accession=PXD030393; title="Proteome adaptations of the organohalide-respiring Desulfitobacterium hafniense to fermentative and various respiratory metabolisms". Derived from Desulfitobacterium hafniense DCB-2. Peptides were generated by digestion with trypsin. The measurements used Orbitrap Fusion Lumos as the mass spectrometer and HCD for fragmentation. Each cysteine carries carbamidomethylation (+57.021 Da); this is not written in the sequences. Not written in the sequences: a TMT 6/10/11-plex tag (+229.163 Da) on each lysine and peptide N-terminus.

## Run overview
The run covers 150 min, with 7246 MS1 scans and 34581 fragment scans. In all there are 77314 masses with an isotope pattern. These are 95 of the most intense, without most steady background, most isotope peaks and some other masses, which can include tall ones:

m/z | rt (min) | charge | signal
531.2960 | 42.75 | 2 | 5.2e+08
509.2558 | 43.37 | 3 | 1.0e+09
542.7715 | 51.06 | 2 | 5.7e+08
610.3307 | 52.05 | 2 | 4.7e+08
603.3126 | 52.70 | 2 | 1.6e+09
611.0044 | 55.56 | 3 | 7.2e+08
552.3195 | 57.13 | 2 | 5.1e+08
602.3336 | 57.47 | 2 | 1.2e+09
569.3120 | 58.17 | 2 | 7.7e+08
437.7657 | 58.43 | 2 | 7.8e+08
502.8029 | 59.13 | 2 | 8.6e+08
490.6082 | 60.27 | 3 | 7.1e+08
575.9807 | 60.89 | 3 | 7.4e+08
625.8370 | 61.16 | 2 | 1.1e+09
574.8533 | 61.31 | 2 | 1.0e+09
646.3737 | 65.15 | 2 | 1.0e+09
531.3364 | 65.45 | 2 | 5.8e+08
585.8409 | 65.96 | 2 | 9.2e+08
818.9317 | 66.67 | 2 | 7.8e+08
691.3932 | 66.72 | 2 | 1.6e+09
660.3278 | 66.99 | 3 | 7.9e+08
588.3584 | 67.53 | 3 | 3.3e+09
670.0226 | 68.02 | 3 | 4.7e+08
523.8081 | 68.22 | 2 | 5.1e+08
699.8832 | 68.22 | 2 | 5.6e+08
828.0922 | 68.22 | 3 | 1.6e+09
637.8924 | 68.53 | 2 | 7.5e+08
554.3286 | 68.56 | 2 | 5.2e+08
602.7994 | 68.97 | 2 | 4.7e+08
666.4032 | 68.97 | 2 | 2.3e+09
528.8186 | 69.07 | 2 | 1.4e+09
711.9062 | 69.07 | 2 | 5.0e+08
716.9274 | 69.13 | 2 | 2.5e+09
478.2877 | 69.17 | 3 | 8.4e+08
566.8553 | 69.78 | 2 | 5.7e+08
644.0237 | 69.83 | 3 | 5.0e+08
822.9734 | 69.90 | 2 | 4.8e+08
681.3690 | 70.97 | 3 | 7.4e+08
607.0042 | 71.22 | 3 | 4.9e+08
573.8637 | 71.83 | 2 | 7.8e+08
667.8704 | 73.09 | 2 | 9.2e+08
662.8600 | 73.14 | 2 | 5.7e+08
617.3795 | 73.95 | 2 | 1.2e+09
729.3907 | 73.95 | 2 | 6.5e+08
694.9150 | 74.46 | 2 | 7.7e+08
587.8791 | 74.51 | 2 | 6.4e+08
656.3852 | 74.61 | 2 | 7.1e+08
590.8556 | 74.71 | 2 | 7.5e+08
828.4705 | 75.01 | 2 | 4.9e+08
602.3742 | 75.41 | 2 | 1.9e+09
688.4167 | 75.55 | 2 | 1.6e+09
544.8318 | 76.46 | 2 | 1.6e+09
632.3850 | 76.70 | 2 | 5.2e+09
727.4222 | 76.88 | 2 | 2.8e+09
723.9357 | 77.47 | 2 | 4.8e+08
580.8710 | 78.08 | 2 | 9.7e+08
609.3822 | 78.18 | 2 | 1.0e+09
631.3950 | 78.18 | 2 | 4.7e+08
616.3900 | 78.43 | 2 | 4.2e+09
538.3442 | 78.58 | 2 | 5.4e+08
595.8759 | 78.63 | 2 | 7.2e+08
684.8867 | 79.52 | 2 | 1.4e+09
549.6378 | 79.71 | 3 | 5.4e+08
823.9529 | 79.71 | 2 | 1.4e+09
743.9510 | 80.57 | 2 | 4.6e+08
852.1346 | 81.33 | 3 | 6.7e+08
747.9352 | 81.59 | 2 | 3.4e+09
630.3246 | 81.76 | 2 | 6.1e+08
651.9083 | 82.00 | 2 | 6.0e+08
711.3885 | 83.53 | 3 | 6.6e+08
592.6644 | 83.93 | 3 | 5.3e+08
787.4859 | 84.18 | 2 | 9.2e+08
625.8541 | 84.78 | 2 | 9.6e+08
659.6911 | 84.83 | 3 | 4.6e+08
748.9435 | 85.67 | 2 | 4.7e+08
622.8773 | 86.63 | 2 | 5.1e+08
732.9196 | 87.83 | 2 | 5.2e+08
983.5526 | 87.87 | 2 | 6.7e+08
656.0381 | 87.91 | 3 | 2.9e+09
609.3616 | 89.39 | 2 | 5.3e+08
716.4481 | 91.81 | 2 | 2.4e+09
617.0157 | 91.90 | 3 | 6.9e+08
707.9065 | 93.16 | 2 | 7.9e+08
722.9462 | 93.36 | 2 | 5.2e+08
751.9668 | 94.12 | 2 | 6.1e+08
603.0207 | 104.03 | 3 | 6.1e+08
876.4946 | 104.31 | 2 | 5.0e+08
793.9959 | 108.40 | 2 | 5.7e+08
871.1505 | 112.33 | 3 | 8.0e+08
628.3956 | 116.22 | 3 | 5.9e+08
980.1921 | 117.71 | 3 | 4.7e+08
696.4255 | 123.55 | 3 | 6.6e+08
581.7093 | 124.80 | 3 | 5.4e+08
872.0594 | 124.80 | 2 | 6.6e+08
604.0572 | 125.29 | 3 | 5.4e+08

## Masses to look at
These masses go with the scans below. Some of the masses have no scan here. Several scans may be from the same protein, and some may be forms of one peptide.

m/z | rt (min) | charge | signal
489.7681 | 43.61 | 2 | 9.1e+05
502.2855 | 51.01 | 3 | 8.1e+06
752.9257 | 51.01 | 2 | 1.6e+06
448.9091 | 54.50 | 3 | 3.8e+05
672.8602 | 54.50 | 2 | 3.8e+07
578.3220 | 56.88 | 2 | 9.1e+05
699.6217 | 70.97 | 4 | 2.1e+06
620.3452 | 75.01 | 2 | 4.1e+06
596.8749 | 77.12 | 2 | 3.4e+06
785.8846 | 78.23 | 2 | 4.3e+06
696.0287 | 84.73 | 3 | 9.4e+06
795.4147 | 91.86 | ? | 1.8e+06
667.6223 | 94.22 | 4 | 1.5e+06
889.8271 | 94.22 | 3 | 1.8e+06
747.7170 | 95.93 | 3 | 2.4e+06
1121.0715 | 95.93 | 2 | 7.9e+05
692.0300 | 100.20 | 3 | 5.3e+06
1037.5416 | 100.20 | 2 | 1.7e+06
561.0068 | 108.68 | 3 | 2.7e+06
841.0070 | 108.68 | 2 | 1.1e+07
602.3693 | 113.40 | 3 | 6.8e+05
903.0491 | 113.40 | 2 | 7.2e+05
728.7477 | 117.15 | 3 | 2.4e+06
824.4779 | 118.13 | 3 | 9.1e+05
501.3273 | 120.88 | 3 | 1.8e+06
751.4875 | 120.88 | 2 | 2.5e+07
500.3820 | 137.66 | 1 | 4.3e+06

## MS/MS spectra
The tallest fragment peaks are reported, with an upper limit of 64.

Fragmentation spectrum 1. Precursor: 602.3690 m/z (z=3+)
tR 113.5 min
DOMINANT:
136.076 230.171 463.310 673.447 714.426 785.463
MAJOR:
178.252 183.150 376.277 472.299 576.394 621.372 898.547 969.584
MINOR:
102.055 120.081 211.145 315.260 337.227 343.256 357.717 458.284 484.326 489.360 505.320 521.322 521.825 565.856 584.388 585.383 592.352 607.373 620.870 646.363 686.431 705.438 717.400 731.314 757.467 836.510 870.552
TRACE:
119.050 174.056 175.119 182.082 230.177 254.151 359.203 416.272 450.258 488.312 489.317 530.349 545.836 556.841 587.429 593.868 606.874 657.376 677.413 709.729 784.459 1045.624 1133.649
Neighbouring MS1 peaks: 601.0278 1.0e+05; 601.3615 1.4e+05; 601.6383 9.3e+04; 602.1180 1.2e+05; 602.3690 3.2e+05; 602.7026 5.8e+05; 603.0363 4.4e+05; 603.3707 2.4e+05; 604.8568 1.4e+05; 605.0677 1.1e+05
Candidate peptides:
- LELEAIAYPLSK | 0.99
Source protein: Acetyl xylan esterase (Dhaf_0284, B8G0T3)
Annotation:
ion	m/z
b5	785.46
y4	673.45
b4	714.43
y2	463.31
imm Y	136.08
tag ion	230.17
y1	376.28
b6	898.55
y3	576.39
b7	969.58
int(PL-CO)	183.15
b2	472.30
b3	585.38
y4²⁺	337.23
b1	343.26
a5	757.47
y5	836.51
int(PL)	211.15
a1	315.26
a6	870.55
a4	686.43
imm E	102.06

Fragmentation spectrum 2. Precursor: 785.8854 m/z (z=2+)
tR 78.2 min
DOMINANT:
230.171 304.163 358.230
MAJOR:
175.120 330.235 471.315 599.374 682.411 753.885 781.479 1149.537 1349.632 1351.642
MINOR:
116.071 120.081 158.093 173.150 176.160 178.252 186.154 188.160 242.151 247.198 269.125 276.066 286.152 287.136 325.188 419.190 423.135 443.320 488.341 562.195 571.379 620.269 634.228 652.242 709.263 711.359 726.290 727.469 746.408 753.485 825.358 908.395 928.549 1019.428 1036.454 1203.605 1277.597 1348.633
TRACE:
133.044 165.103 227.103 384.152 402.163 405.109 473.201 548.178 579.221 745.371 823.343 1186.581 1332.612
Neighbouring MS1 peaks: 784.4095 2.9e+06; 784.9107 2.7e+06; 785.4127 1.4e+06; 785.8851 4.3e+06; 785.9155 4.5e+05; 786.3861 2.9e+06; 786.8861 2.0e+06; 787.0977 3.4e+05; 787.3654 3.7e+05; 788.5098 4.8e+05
Candidate peptides:
- QLQM(+15.99)VFCDER | 0.99
Source protein: Acetolactate synthase (Dhaf_2482, B8FU96)
Annotation:
ion	m/z
y2	304.16
b1	358.23
tag ion	230.17
y1	175.12
prec-CH4SO²⁺	753.89
b3	599.37
b2	471.32
b4-CH4SO	682.41
a1	330.24
y9-CH4SO	1149.54
b5-CH4SO	781.48
imm F	120.08
y7-CH4SO	908.40
a3	571.38
b8-CH4SO	1203.61
y5	726.29
y8-CH4SO	1036.45
a2	443.32
y2-NH3	287.14
y6	825.36
y1-NH3	158.09
b6-CH4SO	928.55
int(FCD)	423.14
y3	419.19
y2-H2O	286.15
int(CD)	276.07
y4-NH3	562.20
y5-NH3	709.26
b4	746.41
int(LQ)	242.15
imm C(cam)	133.04
y3-NH3	402.16
int(CDE)	405.11
y4	579.22

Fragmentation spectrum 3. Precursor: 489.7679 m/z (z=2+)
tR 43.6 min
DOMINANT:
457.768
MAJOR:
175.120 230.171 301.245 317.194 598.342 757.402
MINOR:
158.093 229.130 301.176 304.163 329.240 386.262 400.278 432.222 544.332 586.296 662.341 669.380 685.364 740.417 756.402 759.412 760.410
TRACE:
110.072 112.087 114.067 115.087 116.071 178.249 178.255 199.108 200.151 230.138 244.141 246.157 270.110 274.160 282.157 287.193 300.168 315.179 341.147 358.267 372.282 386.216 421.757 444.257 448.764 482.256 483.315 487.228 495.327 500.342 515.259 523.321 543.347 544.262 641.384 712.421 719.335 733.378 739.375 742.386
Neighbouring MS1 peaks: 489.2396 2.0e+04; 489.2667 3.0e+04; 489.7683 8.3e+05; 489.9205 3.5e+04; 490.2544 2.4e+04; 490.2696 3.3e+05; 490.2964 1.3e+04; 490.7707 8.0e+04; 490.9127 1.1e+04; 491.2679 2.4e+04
Candidate peptides: not identified

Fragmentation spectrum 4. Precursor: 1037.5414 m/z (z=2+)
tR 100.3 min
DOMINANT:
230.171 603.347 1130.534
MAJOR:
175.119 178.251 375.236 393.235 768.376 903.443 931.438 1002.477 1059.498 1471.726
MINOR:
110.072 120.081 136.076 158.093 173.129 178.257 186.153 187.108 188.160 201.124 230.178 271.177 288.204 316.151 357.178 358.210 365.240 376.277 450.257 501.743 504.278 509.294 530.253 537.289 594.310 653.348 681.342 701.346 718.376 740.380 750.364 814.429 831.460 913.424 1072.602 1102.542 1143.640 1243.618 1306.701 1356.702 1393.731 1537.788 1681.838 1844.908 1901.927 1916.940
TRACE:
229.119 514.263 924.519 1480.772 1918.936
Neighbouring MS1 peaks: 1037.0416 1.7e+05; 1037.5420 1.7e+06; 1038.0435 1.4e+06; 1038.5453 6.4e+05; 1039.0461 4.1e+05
Candidate peptides:
- YGSGSSYAGAIIDVESLR | 0.99
Source protein: Nitrilase/cyanide hydratase and apolipoprotein N-acyltransferase (Dhaf_0304, B8G0V2)
Annotation:
ion	m/z
y5	603.35
tag ion	230.17
b10	1130.53
y1	175.12
y3	375.24
b9	1059.50
b6	768.38
b7	931.44
b1	393.24
b13	1471.73
b8	1002.48
a7	903.44
y11	1143.64
b11	1243.62
y17	1681.84
b5	681.34
imm Y	136.08
y10	1072.60
a1	365.24
b2	450.26
y13	1393.73
b3	537.29
y6-NH3	701.35
y7	831.46
a10	1102.54
y1-NH3	158.09
y12	1306.70
a6	740.38
a3	509.29
b6-H2O	750.36
y3-NH3	358.21
y4	504.28
y6	718.38
a5	653.35
int(SL)	201.12
y2	288.20
y2-NH3	271.18
b12	1356.70
int(SL-CO)	173.13
b4	594.31
b7-H2O	913.42
y15	1537.79
int(VES)	316.15
y7-NH3	814.43
int(ID)	229.12
y14	1480.77

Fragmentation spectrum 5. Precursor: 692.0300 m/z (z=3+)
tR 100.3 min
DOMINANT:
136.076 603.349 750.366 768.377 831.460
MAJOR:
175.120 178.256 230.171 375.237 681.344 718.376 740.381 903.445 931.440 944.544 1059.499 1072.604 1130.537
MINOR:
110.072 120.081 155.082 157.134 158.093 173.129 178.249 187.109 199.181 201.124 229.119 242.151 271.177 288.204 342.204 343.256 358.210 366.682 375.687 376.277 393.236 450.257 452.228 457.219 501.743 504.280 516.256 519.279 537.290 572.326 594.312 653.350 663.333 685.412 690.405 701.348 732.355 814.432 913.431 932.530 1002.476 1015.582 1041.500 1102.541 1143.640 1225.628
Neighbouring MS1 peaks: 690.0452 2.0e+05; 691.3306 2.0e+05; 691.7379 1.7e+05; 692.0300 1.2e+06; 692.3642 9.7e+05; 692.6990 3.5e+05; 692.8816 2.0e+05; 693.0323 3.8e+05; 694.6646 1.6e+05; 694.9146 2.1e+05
Same neutral mass as scan 4, at another charge and at about the same time. The peaks in common include scan 4's y2, y3, y4, y5, y6, y7, y10 and y11.
Candidate peptides:
- YGSGSSYAGAIIDVESLR | 0.99
Source protein: Nitrilase/cyanide hydratase and apolipoprotein N-acyltransferase (Dhaf_0304, B8G0V2)
Annotation:
ion	m/z
imm Y	136.08
b6	768.38
y7	831.46
b6-H2O	750.37
y5	603.35
y6	718.38
tag ion	230.17
b9	1059.50
y10	1072.60
b7	931.44
b10	1130.54
y8	944.54
y1	175.12
b5	681.34
a6	740.38
y3	375.24
a7	903.45
b4	594.31
a10	1102.54
b5-H2O	663.33
b8	1002.48
y4	504.28
y11	1143.64
b3	537.29
y9	1015.58
y1-NH3	158.09
b7-H2O	913.43
int(SL)	201.12
y3-NH3	358.21
int(ID)	229.12
a5	653.35
b2	450.26
b1	393.24
y6-NH3	701.35
int(IID)	342.20
int(SL-CO)	173.13
y2	288.20
b3-H2O	519.28
y11²⁺	572.33
int(GAI)	242.15
y7-NH3	814.43
y2-NH3	271.18

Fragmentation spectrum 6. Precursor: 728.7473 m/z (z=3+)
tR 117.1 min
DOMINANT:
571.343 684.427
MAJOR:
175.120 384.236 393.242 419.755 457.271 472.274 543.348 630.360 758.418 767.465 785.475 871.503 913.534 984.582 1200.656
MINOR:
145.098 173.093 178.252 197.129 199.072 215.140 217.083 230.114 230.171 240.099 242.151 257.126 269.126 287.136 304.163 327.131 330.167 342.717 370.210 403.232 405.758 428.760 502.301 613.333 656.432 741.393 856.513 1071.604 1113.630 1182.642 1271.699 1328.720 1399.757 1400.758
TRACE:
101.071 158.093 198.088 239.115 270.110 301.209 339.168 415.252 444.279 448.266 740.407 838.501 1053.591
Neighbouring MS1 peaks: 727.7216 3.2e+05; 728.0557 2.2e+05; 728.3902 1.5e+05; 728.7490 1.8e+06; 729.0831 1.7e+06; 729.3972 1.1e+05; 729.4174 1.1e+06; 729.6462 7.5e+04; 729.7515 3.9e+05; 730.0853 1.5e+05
Candidate peptides:
- AGGGVITAGASEILQQVVER | 0.99
Source protein: Acetolactate synthase (Dhaf_2482, B8FU96)
Annotation:
ion	m/z
b5	571.34
b6	684.43
y7	871.50
b12	1200.66
y6	758.42
b4	472.27
y1	175.12
a5	543.35
b7	785.48
b7-H2O	767.47
y5	630.36
b9	913.53
y12	1328.72
y2	304.16
y3	403.23
b8	856.51
y9	1113.63
int(TAG)	230.11
y4	502.30
int(SE)	217.08
int(IT-H2O)	197.13
y6-NH3	741.39
int(TA)	173.09
int(LQQ)	370.21
tag ion	230.17
int(SE-H2O)	199.07
a6	656.43
int(LQ)	242.15
y13 iso1	1400.76
int(IT)	215.14
y2-NH3	287.14
y11	1271.70
int(QQ)	257.13
b12-H2O	1182.64
b11	1071.60
y13	1399.76
int(TA-CO)	145.10
y5-NH3	613.33
int(SEI)	330.17
b1	301.21
b8-H2O	838.50
b11-H2O	1053.59
b3	415.25
y6-H2O	740.41
imm Q	101.07
a4	444.28
y1-NH3	158.09

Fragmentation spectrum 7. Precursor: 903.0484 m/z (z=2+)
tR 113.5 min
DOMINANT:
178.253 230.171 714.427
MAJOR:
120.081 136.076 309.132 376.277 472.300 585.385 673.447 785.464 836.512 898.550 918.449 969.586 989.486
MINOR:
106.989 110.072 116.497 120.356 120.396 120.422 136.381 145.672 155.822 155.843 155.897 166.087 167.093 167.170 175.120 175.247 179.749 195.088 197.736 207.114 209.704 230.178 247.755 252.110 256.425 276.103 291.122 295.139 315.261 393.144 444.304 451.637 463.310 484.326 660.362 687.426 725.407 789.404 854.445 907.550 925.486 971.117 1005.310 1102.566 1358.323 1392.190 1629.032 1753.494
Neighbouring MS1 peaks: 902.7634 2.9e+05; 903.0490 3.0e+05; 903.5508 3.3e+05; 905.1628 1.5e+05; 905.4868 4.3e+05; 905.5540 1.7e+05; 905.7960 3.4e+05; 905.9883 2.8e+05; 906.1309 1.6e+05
Same neutral mass as scan 1, at another charge and at about the same time. Shared peaks include scan 1's b4, b5, b6, b7, y1, y2, y4 and y5.
Candidate peptides:
- LELEAIAYPLSK | 0.99
Source protein: Acetyl xylan esterase (Dhaf_0284, B8G0T3)
Annotation:
ion	m/z
tag ion	230.17
b4	714.43
b5	785.46
y4	673.45
b7	969.59
b2	472.30
imm Y	136.08
b6	898.55
y5	836.51
y1	376.28
b3	585.39
y2	463.31
a1	315.26
y6	907.55
a2	444.30

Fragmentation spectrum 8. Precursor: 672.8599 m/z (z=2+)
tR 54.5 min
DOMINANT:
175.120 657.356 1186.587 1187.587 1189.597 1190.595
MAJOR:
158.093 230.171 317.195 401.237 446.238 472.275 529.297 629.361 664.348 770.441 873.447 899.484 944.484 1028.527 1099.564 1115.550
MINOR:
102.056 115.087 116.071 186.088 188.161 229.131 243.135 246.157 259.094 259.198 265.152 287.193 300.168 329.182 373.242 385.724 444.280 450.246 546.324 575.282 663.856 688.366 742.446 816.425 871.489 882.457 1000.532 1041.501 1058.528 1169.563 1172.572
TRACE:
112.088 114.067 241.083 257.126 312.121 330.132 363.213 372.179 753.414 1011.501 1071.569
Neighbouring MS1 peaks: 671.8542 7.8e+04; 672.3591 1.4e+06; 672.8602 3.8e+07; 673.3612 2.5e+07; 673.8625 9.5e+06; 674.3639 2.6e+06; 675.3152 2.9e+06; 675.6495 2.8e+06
Candidate peptides:
- GNAGQIEEAAR | 0.99
Source protein: Acetolactate synthase (Dhaf_2482, B8FU96)
Annotation:
ion	m/z
b5	657.36
y1	175.12
b7	899.48
b8	1028.53
b6	770.44
y3	317.20
y4	446.24
tag ion	230.17
b4	529.30
b2	401.24
y8	873.45
a5	629.36
y1-NH3	158.09
b9	1099.56
prec-NH3²⁺	664.35
b3	472.28
y9	944.48
y2-NH3	229.13
y10	1058.53
a3	444.28
b1	287.19
a6	742.45
a8	1000.53
a2	373.24
y6	688.37
y5	575.28
y3-NH3	300.17
int(EE)	259.09
int(IE)	243.14
a7	871.49
prec-H2O²⁺	663.86
int(NA)	186.09
y2	246.16
y10-NH3	1041.50
a1	259.20
imm E	102.06
b7-NH3	882.46
y7	816.43
int(AGQ)	257.13
b6-NH3	753.41
int(EEA-H2O)	312.12
int(IEE)	372.18
b8-NH3	1011.50
int(EE-H2O)	241.08
a9	1071.57
imm R-NH3	112.09
int(EEA)	330.13

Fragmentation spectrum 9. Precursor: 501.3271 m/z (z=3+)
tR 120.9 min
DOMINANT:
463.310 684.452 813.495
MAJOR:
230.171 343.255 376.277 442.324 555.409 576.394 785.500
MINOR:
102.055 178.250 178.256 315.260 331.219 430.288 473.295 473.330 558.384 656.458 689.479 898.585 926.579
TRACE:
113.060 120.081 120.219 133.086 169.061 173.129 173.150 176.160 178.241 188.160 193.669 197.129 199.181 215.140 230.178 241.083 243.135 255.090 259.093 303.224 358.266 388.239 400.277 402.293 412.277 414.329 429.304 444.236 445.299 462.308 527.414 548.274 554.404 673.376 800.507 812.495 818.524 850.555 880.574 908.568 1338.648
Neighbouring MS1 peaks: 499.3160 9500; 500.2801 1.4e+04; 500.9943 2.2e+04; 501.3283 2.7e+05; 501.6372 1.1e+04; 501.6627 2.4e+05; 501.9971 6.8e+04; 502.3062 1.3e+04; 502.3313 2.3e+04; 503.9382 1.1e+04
Candidate peptides:
- LVLEELLSK | 0.99
Source protein: Acetolactate synthase (Dhaf_2482, B8FU96)
Annotation:
ion	m/z
y2	463.31
b5	813.50
b4	684.45
b2	442.32
y3	576.39
b3	555.41
y1	376.28
tag ion	230.17
b1	343.26
a5	785.50
imm E	102.06
b6	926.58
a1	315.26
y3-H2O	558.38
a4	656.46
y4	689.48
a6	898.59
int(EE-H2O)	241.08
int(EE)	259.09
a2	414.33
y2-H2O	445.30
int(LE-CO)	215.14
int(LE)	243.14
b6-H2O	908.57
y5	818.52
a3	527.41
y1-H2O	358.27
y5-H2O	800.51

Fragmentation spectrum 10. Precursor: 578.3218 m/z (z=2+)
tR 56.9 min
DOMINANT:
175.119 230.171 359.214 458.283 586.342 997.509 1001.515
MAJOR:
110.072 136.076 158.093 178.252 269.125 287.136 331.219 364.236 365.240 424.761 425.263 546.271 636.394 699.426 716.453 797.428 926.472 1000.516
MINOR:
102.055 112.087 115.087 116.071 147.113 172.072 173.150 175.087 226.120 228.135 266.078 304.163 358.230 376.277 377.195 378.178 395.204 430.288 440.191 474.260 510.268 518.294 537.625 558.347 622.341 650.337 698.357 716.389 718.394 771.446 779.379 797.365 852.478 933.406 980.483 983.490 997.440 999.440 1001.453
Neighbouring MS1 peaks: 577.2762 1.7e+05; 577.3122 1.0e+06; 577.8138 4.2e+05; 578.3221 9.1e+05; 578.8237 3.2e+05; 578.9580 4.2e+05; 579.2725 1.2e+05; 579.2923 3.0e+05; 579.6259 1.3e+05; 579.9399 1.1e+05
Candidate peptides:
- EVQIH(+15.99)ER | 0.90
Source protein: Uracil-xanthine permease (Dhaf_3856, B8FS84)
Annotation:
ion	m/z
tag ion	230.17
b3	586.34
b1	359.21
y1	175.12
b2	458.28
y6	797.43
a1	331.22
imm H	110.07
b4	699.43
y1-NH3	158.09
y2-NH3	287.14
a2	430.29
b5	852.48
a3	558.35
imm E	102.06
y2	304.16
y3-NH3	440.19
int(QIH(+15.99))	395.20
y5	698.36
imm R-NH3	112.09

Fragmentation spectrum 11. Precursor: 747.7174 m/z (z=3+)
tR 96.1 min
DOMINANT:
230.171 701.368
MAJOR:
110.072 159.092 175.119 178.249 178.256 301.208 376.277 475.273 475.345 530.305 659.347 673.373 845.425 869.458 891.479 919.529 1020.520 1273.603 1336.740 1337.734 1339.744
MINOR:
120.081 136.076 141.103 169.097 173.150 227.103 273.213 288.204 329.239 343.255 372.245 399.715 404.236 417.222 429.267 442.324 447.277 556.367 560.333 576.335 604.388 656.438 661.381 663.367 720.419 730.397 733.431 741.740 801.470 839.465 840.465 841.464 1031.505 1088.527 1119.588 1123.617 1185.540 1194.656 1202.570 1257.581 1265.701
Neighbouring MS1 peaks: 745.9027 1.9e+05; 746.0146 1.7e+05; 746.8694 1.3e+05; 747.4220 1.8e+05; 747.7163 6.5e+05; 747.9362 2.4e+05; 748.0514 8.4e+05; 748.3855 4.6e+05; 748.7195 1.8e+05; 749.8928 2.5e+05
Candidate peptides:
- SSAPEPAVANGWWELQNR | 0.99
Source protein: Nitrilase/cyanide hydratase and apolipoprotein N-acyltransferase (Dhaf_0304, B8G0V2)
Annotation:
ion	m/z
b5	701.37
tag ion	230.17
b3	475.27
b7	869.46
y6	845.43
imm W	159.09
y1	175.12
y4	530.31
y5	659.35
a5	673.37
y10	1273.60
a7	841.46
y8	1088.53
b2	404.24
y9	1202.57
a3	447.28
y3	417.22
y7	1031.51
y9-NH3	1185.54

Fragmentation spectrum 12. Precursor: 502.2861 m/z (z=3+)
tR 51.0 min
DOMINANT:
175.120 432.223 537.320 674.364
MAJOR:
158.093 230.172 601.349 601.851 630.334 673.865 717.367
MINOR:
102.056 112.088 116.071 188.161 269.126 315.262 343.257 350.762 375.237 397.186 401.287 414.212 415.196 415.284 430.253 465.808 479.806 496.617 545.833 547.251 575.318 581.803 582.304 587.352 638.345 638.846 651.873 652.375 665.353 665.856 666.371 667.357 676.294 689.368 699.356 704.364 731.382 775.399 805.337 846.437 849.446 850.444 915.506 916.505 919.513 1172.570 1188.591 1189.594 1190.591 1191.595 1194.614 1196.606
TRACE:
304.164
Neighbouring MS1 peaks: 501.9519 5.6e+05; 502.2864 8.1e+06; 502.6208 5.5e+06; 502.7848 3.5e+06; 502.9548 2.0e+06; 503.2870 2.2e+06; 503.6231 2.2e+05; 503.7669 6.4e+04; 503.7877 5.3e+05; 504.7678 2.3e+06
Candidate peptides:
- IKEEDQER | 0.99
Source protein: Tfp pilus assembly protein ATPase PilM-like protein (Dhaf_3549, B8FQA6)
Annotation:
ion	m/z
b5²⁺	537.32
y1	175.12
y3	432.22
tag ion	230.17
b6²⁺ iso1	601.85
b6²⁺	601.35
y1-NH3	158.09
y7²⁺ iso1	582.30
y7²⁺	581.80
b4²⁺	479.81
b3²⁺	415.28
y4	547.25
b1	343.26
y5	676.29
a1	315.26
y6	805.34
b2²⁺	350.76
y3-NH3	415.20
imm R-NH3	112.09
y3-H2O	414.21
prec-NH3³⁺	496.62
int(KEED)	731.38
imm E	102.06
y2	304.16

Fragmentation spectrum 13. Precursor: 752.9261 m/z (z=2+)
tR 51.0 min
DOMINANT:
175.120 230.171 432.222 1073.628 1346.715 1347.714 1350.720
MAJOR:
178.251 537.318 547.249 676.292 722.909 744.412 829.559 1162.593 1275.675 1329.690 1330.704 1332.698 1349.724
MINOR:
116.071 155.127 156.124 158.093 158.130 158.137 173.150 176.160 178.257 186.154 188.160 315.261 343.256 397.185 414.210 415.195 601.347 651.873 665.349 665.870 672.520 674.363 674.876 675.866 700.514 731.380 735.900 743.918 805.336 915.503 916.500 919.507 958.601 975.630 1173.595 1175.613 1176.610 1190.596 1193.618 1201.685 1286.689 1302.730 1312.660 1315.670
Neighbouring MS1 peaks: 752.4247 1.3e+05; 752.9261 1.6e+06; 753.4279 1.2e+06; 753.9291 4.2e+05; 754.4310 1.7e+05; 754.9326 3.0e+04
The same neutral mass as scan 12, at another charge and at about the same time. Recurring here: that scan's b1, b5²⁺, b6²⁺, y1, y3, y4, y5 and y6.
Candidate peptides:
- IKEEDQER | 0.99
Source protein: Tfp pilus assembly protein ATPase PilM-like protein (Dhaf_3549, B8FQA6)
Annotation:
ion	m/z
y3	432.22
b5	1073.63
y1	175.12
tag ion	230.17
b5²⁺	537.32
prec-NH3²⁺	744.41
y7	1162.59
y4	547.25
b3	829.56
y5	676.29
b7²⁺	665.87
b1	343.26
b2	700.51
a1	315.26
b6	1201.69
b4	958.60
prec-H2O²⁺	743.92
y1-NH3	158.09
y3-H2O	414.21
b6²⁺	601.35
y6	805.34
y3-NH3	415.20
a2	672.52
int(KEED)	731.38

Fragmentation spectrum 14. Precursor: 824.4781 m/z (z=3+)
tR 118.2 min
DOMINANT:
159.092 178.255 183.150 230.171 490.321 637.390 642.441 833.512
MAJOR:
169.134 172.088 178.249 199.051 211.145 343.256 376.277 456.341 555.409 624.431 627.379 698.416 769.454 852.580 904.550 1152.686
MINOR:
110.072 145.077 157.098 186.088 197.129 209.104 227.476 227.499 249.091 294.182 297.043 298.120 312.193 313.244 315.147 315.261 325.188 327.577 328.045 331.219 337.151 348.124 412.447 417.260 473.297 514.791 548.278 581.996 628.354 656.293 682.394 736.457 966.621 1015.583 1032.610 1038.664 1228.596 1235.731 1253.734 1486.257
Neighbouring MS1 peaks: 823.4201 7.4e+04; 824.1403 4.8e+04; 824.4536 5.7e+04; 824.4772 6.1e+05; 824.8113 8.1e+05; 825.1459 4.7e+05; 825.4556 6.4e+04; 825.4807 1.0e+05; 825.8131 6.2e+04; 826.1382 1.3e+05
Candidate peptides:
- IIVSPINADTWQAPVFNK | 0.99
Source protein: Uracil-xanthine permease (Dhaf_3856, B8FS84)
Annotation:
ion	m/z
y5	833.51
b4	642.44
tag ion	230.17
int(PI-CO)	183.15
y2	490.32
y3	637.39
imm W	159.09
y1	376.28
b3	555.41
b6	852.58
b2	456.34
int(PI)	211.15
y6	904.55
b1	343.26
int(PV-CO)	169.13
b4-H2O	624.43
b9	1152.69
int(PV)	197.13
y4	736.46
y5²⁺	417.26
b10-H2O	1235.73
b10	1253.73
y7	1032.61
y7-NH3	1015.58
int(NA)	186.09
b7	966.62
int(PIN)	325.19
a1	315.26
y2-NH3	473.30
int(WQ)	315.15

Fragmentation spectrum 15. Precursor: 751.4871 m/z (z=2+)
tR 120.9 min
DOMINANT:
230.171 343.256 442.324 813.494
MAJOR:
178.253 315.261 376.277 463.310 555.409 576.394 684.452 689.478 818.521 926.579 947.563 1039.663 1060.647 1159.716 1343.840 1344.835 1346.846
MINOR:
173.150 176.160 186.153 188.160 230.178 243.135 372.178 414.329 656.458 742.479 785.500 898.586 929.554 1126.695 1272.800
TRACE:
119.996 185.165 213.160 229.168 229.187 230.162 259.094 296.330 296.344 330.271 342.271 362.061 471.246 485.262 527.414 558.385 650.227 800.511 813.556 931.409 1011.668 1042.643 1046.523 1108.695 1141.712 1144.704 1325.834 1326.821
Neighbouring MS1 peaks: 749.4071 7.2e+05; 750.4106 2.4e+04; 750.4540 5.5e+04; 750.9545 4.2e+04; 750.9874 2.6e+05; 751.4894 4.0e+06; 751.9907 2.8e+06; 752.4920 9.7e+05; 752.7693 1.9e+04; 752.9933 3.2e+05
Same neutral mass as scan 9, at another charge and at about the same time. The peaks in common include that scan's b4, b5, b6, y1, y2, y3, y4 and y5.
Candidate peptides:
- LVLEELLSK | 0.99
Source protein: Acetolactate synthase (Dhaf_2482, B8FU96)
Annotation:
ion	m/z
tag ion	230.17
b1	343.26
b5	813.49
b2	442.32
y2	463.31
y7	1060.65
a1	315.26
b6	926.58
b4	684.45
b3	555.41
y3	576.39
y8	1159.72
y6	947.56
b7	1039.66
y5	818.52
y1	376.28
y4	689.48
a2	414.33
a5	785.50
int(LEE)	372.18
b8	1126.70
int(LE)	243.14
a4	656.46
prec-H2O²⁺	742.48
a6	898.59
y6-H2O	929.55
int(EE)	259.09
int(VLEE)	471.25
a7	1011.67
int(VL-CO)	185.17
a3	527.41
b8-H2O	1108.70
y5-H2O	800.51
int(LEEL)	485.26
int(VL)	213.16
y7-H2O	1042.64
y3-H2O	558.39
y8-H2O	1141.71

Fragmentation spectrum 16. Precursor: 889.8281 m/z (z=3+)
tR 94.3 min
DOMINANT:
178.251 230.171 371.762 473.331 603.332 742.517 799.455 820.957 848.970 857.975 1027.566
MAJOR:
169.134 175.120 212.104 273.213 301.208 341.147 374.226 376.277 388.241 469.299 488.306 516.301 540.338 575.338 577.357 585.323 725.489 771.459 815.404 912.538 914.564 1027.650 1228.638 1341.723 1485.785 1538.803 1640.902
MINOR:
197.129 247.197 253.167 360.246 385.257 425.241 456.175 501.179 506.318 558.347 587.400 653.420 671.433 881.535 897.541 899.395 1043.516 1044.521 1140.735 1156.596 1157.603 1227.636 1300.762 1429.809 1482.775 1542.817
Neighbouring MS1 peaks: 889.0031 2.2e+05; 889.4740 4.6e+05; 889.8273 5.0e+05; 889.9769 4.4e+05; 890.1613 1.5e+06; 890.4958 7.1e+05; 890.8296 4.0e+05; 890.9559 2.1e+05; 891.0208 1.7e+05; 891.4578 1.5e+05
Candidate peptides:
- ASQSPVIDPNECLLGDIRPK | 0.99
Source protein: Zinc-finger domain-containing protein (Dhaf_1113, B8FZU9)
Annotation:
ion	m/z
y4	742.52
tag ion	230.17
b8	1027.57
y4²⁺	371.76
b4	603.33
y12²⁺	820.96
y2	473.33
b6	799.46
b3	516.30
a4	575.34
b7	912.54
b1	301.21
a6	771.46
b4-H2O	585.32
y7	1027.65
int(PNE)	341.15
a3	488.31
int(PN)	212.10
y6	914.56
y12	1640.90
b2	388.24
a1	273.21
y4-NH3	725.49
int(PV-CO)	169.13
y1	376.28
a2	360.25
y9	1300.76
y8	1140.74
int(PV)	197.13
y6-NH3	897.54
int(PVID)	425.24
y10	1429.81
int(DPNE)	456.18
int(PNEC)	501.18

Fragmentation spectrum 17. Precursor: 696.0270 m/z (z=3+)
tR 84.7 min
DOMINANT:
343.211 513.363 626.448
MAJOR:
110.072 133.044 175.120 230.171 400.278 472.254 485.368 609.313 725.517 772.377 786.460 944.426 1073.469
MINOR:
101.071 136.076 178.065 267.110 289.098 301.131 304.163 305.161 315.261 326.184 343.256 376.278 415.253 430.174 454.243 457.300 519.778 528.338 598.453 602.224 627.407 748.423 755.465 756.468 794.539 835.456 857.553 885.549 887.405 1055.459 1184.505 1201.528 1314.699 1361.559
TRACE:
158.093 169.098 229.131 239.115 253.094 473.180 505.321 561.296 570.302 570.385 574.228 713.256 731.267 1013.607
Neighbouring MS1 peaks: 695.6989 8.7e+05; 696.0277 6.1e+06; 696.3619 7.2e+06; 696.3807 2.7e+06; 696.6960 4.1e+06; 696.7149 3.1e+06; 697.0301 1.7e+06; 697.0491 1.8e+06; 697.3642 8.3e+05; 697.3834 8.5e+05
Candidate peptides:
- IGLLVCQEGDYHEPAR | 0.99
Source protein: Nitrilase/cyanide hydratase and apolipoprotein N-acyltransferase (Dhaf_0304, B8G0V2)
Annotation:
ion	m/z
b4	626.45
b3	513.36
y3	343.21
b5	725.52
y6	772.38
b2	400.28
imm H	110.07
y8	944.43
y1	175.12
a3	485.37
imm C(cam)	133.04
y9	1073.47
tag ion	230.17
y4	472.25
y5	609.31
a4	598.45
int(CQ)	289.10
b6	885.55
b1	343.26
y3-NH3	326.18
imm Y	136.08
y11	1361.56
y10-NH3	1184.51
y10	1201.53
y5²⁺	305.16
int(YH)	301.13
b10	1314.70
int(HE)	267.11
int(YHE)	430.17
a1	315.26
y7	887.41
a6	857.55
y9-H2O	1055.46
y4-H2O	454.24
imm Q	101.07
int(GDYH)	473.18
y2-NH3	229.13
int(PA)	169.10
y1-NH3	158.09
b7	1013.61
int(HE-CO)	239.12

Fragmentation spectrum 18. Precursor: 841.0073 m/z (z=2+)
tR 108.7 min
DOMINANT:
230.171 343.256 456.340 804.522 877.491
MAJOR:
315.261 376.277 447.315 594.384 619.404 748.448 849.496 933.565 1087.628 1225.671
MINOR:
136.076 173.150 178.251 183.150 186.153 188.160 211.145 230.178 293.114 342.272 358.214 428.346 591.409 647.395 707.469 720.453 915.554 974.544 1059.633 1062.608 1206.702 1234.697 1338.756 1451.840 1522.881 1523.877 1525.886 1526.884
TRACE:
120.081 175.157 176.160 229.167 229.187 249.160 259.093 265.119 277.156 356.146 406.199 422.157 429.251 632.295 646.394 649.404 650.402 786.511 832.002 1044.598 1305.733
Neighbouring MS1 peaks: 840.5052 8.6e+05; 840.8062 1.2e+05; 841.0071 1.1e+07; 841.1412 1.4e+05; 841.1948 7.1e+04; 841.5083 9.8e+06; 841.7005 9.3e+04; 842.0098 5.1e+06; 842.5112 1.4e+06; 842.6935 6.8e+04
Candidate peptides:
- LIYEEPLFAK | 0.99
Source protein: Nitrilase/cyanide hydratase and apolipoprotein N-acyltransferase (Dhaf_0304, B8G0V2)
Annotation:
ion	m/z
tag ion	230.17
b1	343.26
y5	804.52
b2	456.34
b5	877.49
b4	748.45
a1	315.26
y3	594.38
b3	619.40
y1	376.28
y2	447.32
y8	1225.67
y6	933.57
a5	849.50
b7	1087.63
a4	720.45
y9	1338.76
b6	974.54
a2	428.35
y7	1062.61
a3	591.41
b8	1234.70
a7	1059.63
int(PL)	211.15
y4	707.47
int(PL-CO)	183.15
y6-H2O	915.55
int(PLF)	358.21
a8	1206.70
int(YE)	293.11
imm Y	136.08
y7-H2O	1044.60
b9	1305.73
int(YEE)	422.16
int(IY-CO)	249.16
int(IY)	277.16
imm F	120.08
int(PLFA)	429.25
int(YE-CO)	265.12
int(EE)	259.09
int(EEP)	356.15
int(IYE)	406.20
prec-H2O²⁺	832.00

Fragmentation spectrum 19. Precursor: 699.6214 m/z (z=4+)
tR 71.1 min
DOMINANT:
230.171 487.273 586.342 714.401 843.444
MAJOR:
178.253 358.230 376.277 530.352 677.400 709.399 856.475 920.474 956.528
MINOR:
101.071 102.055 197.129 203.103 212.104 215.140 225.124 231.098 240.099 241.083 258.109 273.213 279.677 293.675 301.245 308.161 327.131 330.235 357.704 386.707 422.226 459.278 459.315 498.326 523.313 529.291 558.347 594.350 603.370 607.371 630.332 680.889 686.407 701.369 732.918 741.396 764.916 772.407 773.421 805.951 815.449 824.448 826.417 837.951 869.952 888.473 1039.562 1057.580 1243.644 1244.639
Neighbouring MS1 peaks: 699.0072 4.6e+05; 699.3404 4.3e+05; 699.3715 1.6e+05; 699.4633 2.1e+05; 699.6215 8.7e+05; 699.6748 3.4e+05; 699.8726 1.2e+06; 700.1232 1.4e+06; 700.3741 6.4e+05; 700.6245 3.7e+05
Candidate peptides:
- QEVQELTEQGM(+15.99)KPNDAM(+15.99)K | 0.99
Source protein: Ribosomal RNA small subunit methyltransferase I (rsmI, B8FY28)
Annotation:
ion	m/z
b5	843.44
b3	586.34
b2	487.27
tag ion	230.17
b4	714.40
y6-CH4SO	856.48
y3-CH4SO	530.35
b6	956.53
y1	376.28
y9-CH4SO²⁺	709.40
y6	920.47
b1	358.23
a5	815.45
int(QE)	258.11
y2-CH4SO	459.32
imm E	102.06
y3	594.35
y11-CH4SO²⁺	837.95
a3	558.35
int(LT-H2O)	197.13
y2	523.31
imm Q	101.07
int(QE-H2O)	240.10
b7-H2O	1039.56
int(PN)	212.10
int(LT)	215.14
a2	459.28
y9²⁺	741.40
a4	686.41
int(TE)	231.10
int(TE-CO)	203.10
a1	330.24
b5-NH3	826.42
b7	1057.58
int(PND)	327.13
y11²⁺	869.95

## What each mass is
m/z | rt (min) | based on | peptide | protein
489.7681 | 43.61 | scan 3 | unassigned | -
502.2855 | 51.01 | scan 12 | IKEEDQER | Tfp pilus assembly protein ATPase PilM-like protein (B8FQA6)
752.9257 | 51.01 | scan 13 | IKEEDQER | Tfp pilus assembly protein ATPase PilM-like protein (B8FQA6)
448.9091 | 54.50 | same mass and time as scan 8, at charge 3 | GNAGQIEEAAR | Acetolactate synthase (B8FU96)
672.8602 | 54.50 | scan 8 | GNAGQIEEAAR | Acetolactate synthase (B8FU96)
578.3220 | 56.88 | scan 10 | EVQIH(+15.99)ER | Uracil-xanthine permease (B8FS84)
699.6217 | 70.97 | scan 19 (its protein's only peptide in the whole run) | QEVQELTEQGM(+15.99)KPNDAM(+15.99)K | rsmI (rests on one peptide)
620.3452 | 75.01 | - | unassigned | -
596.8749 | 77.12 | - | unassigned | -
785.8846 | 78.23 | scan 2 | QLQM(+15.99)VFCDER | Acetolactate synthase (B8FU96)
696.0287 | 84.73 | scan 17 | IGLLVCQEGDYHEPAR | Nitrilase/cyanide hydratase and apolipoprotein N-acyltransferase (B8G0V2)
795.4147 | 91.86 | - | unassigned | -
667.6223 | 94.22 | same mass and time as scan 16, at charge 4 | ASQSPVIDPNECLLGDIRPK | Zinc-finger domain-containing protein (B8FZU9)
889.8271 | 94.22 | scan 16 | ASQSPVIDPNECLLGDIRPK | Zinc-finger domain-containing protein (B8FZU9)
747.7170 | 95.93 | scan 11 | SSAPEPAVANGWWELQNR | Nitrilase/cyanide hydratase and apolipoprotein N-acyltransferase (B8G0V2)
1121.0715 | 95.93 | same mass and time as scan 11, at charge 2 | SSAPEPAVANGWWELQNR | Nitrilase/cyanide hydratase and apolipoprotein N-acyltransferase (B8G0V2)
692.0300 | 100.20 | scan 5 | YGSGSSYAGAIIDVESLR | Nitrilase/cyanide hydratase and apolipoprotein N-acyltransferase (B8G0V2)
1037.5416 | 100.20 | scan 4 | YGSGSSYAGAIIDVESLR | Nitrilase/cyanide hydratase and apolipoprotein N-acyltransferase (B8G0V2)
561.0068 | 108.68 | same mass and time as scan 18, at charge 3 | LIYEEPLFAK | Nitrilase/cyanide hydratase and apolipoprotein N-acyltransferase (B8G0V2)
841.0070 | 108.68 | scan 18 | LIYEEPLFAK | Nitrilase/cyanide hydratase and apolipoprotein N-acyltransferase (B8G0V2)
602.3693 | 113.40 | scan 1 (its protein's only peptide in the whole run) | LELEAIAYPLSK | Acetyl xylan esterase (B8G0T3) (rests on one peptide)
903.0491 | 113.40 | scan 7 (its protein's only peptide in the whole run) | LELEAIAYPLSK | Acetyl xylan esterase (B8G0T3) (rests on one peptide)
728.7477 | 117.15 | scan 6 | AGGGVITAGASEILQQVVER | Acetolactate synthase (B8FU96)
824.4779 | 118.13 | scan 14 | IIVSPINADTWQAPVFNK | Uracil-xanthine permease (B8FS84)
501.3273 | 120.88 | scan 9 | LVLEELLSK | Acetolactate synthase (B8FU96)
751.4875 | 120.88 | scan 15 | LVLEELLSK | Acetolactate synthase (B8FU96)
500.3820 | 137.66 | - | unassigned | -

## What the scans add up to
- Scans 2, 6, 8, 9 and 15: 4 peptides of Acetolactate synthase (Dhaf_2482, B8FU96). These scans cover residues 195-205, 217-236, 331-339 and 478-487 of its 561 residues.
- Scans 4, 5, 11, 17 and 18: 4 peptides of Nitrilase/cyanide hydratase and apolipoprotein N-acyltransferase (Dhaf_0304, B8G0V2). These scans cover residues 174-189, 202-219, 269-286 and 308-317 of its 356 residues.
- Scans 10 and 14: 2 peptides of Uracil-xanthine permease (Dhaf_3856, B8FS84). These scans cover residues 4-10 and 209-226 of its 414 residues.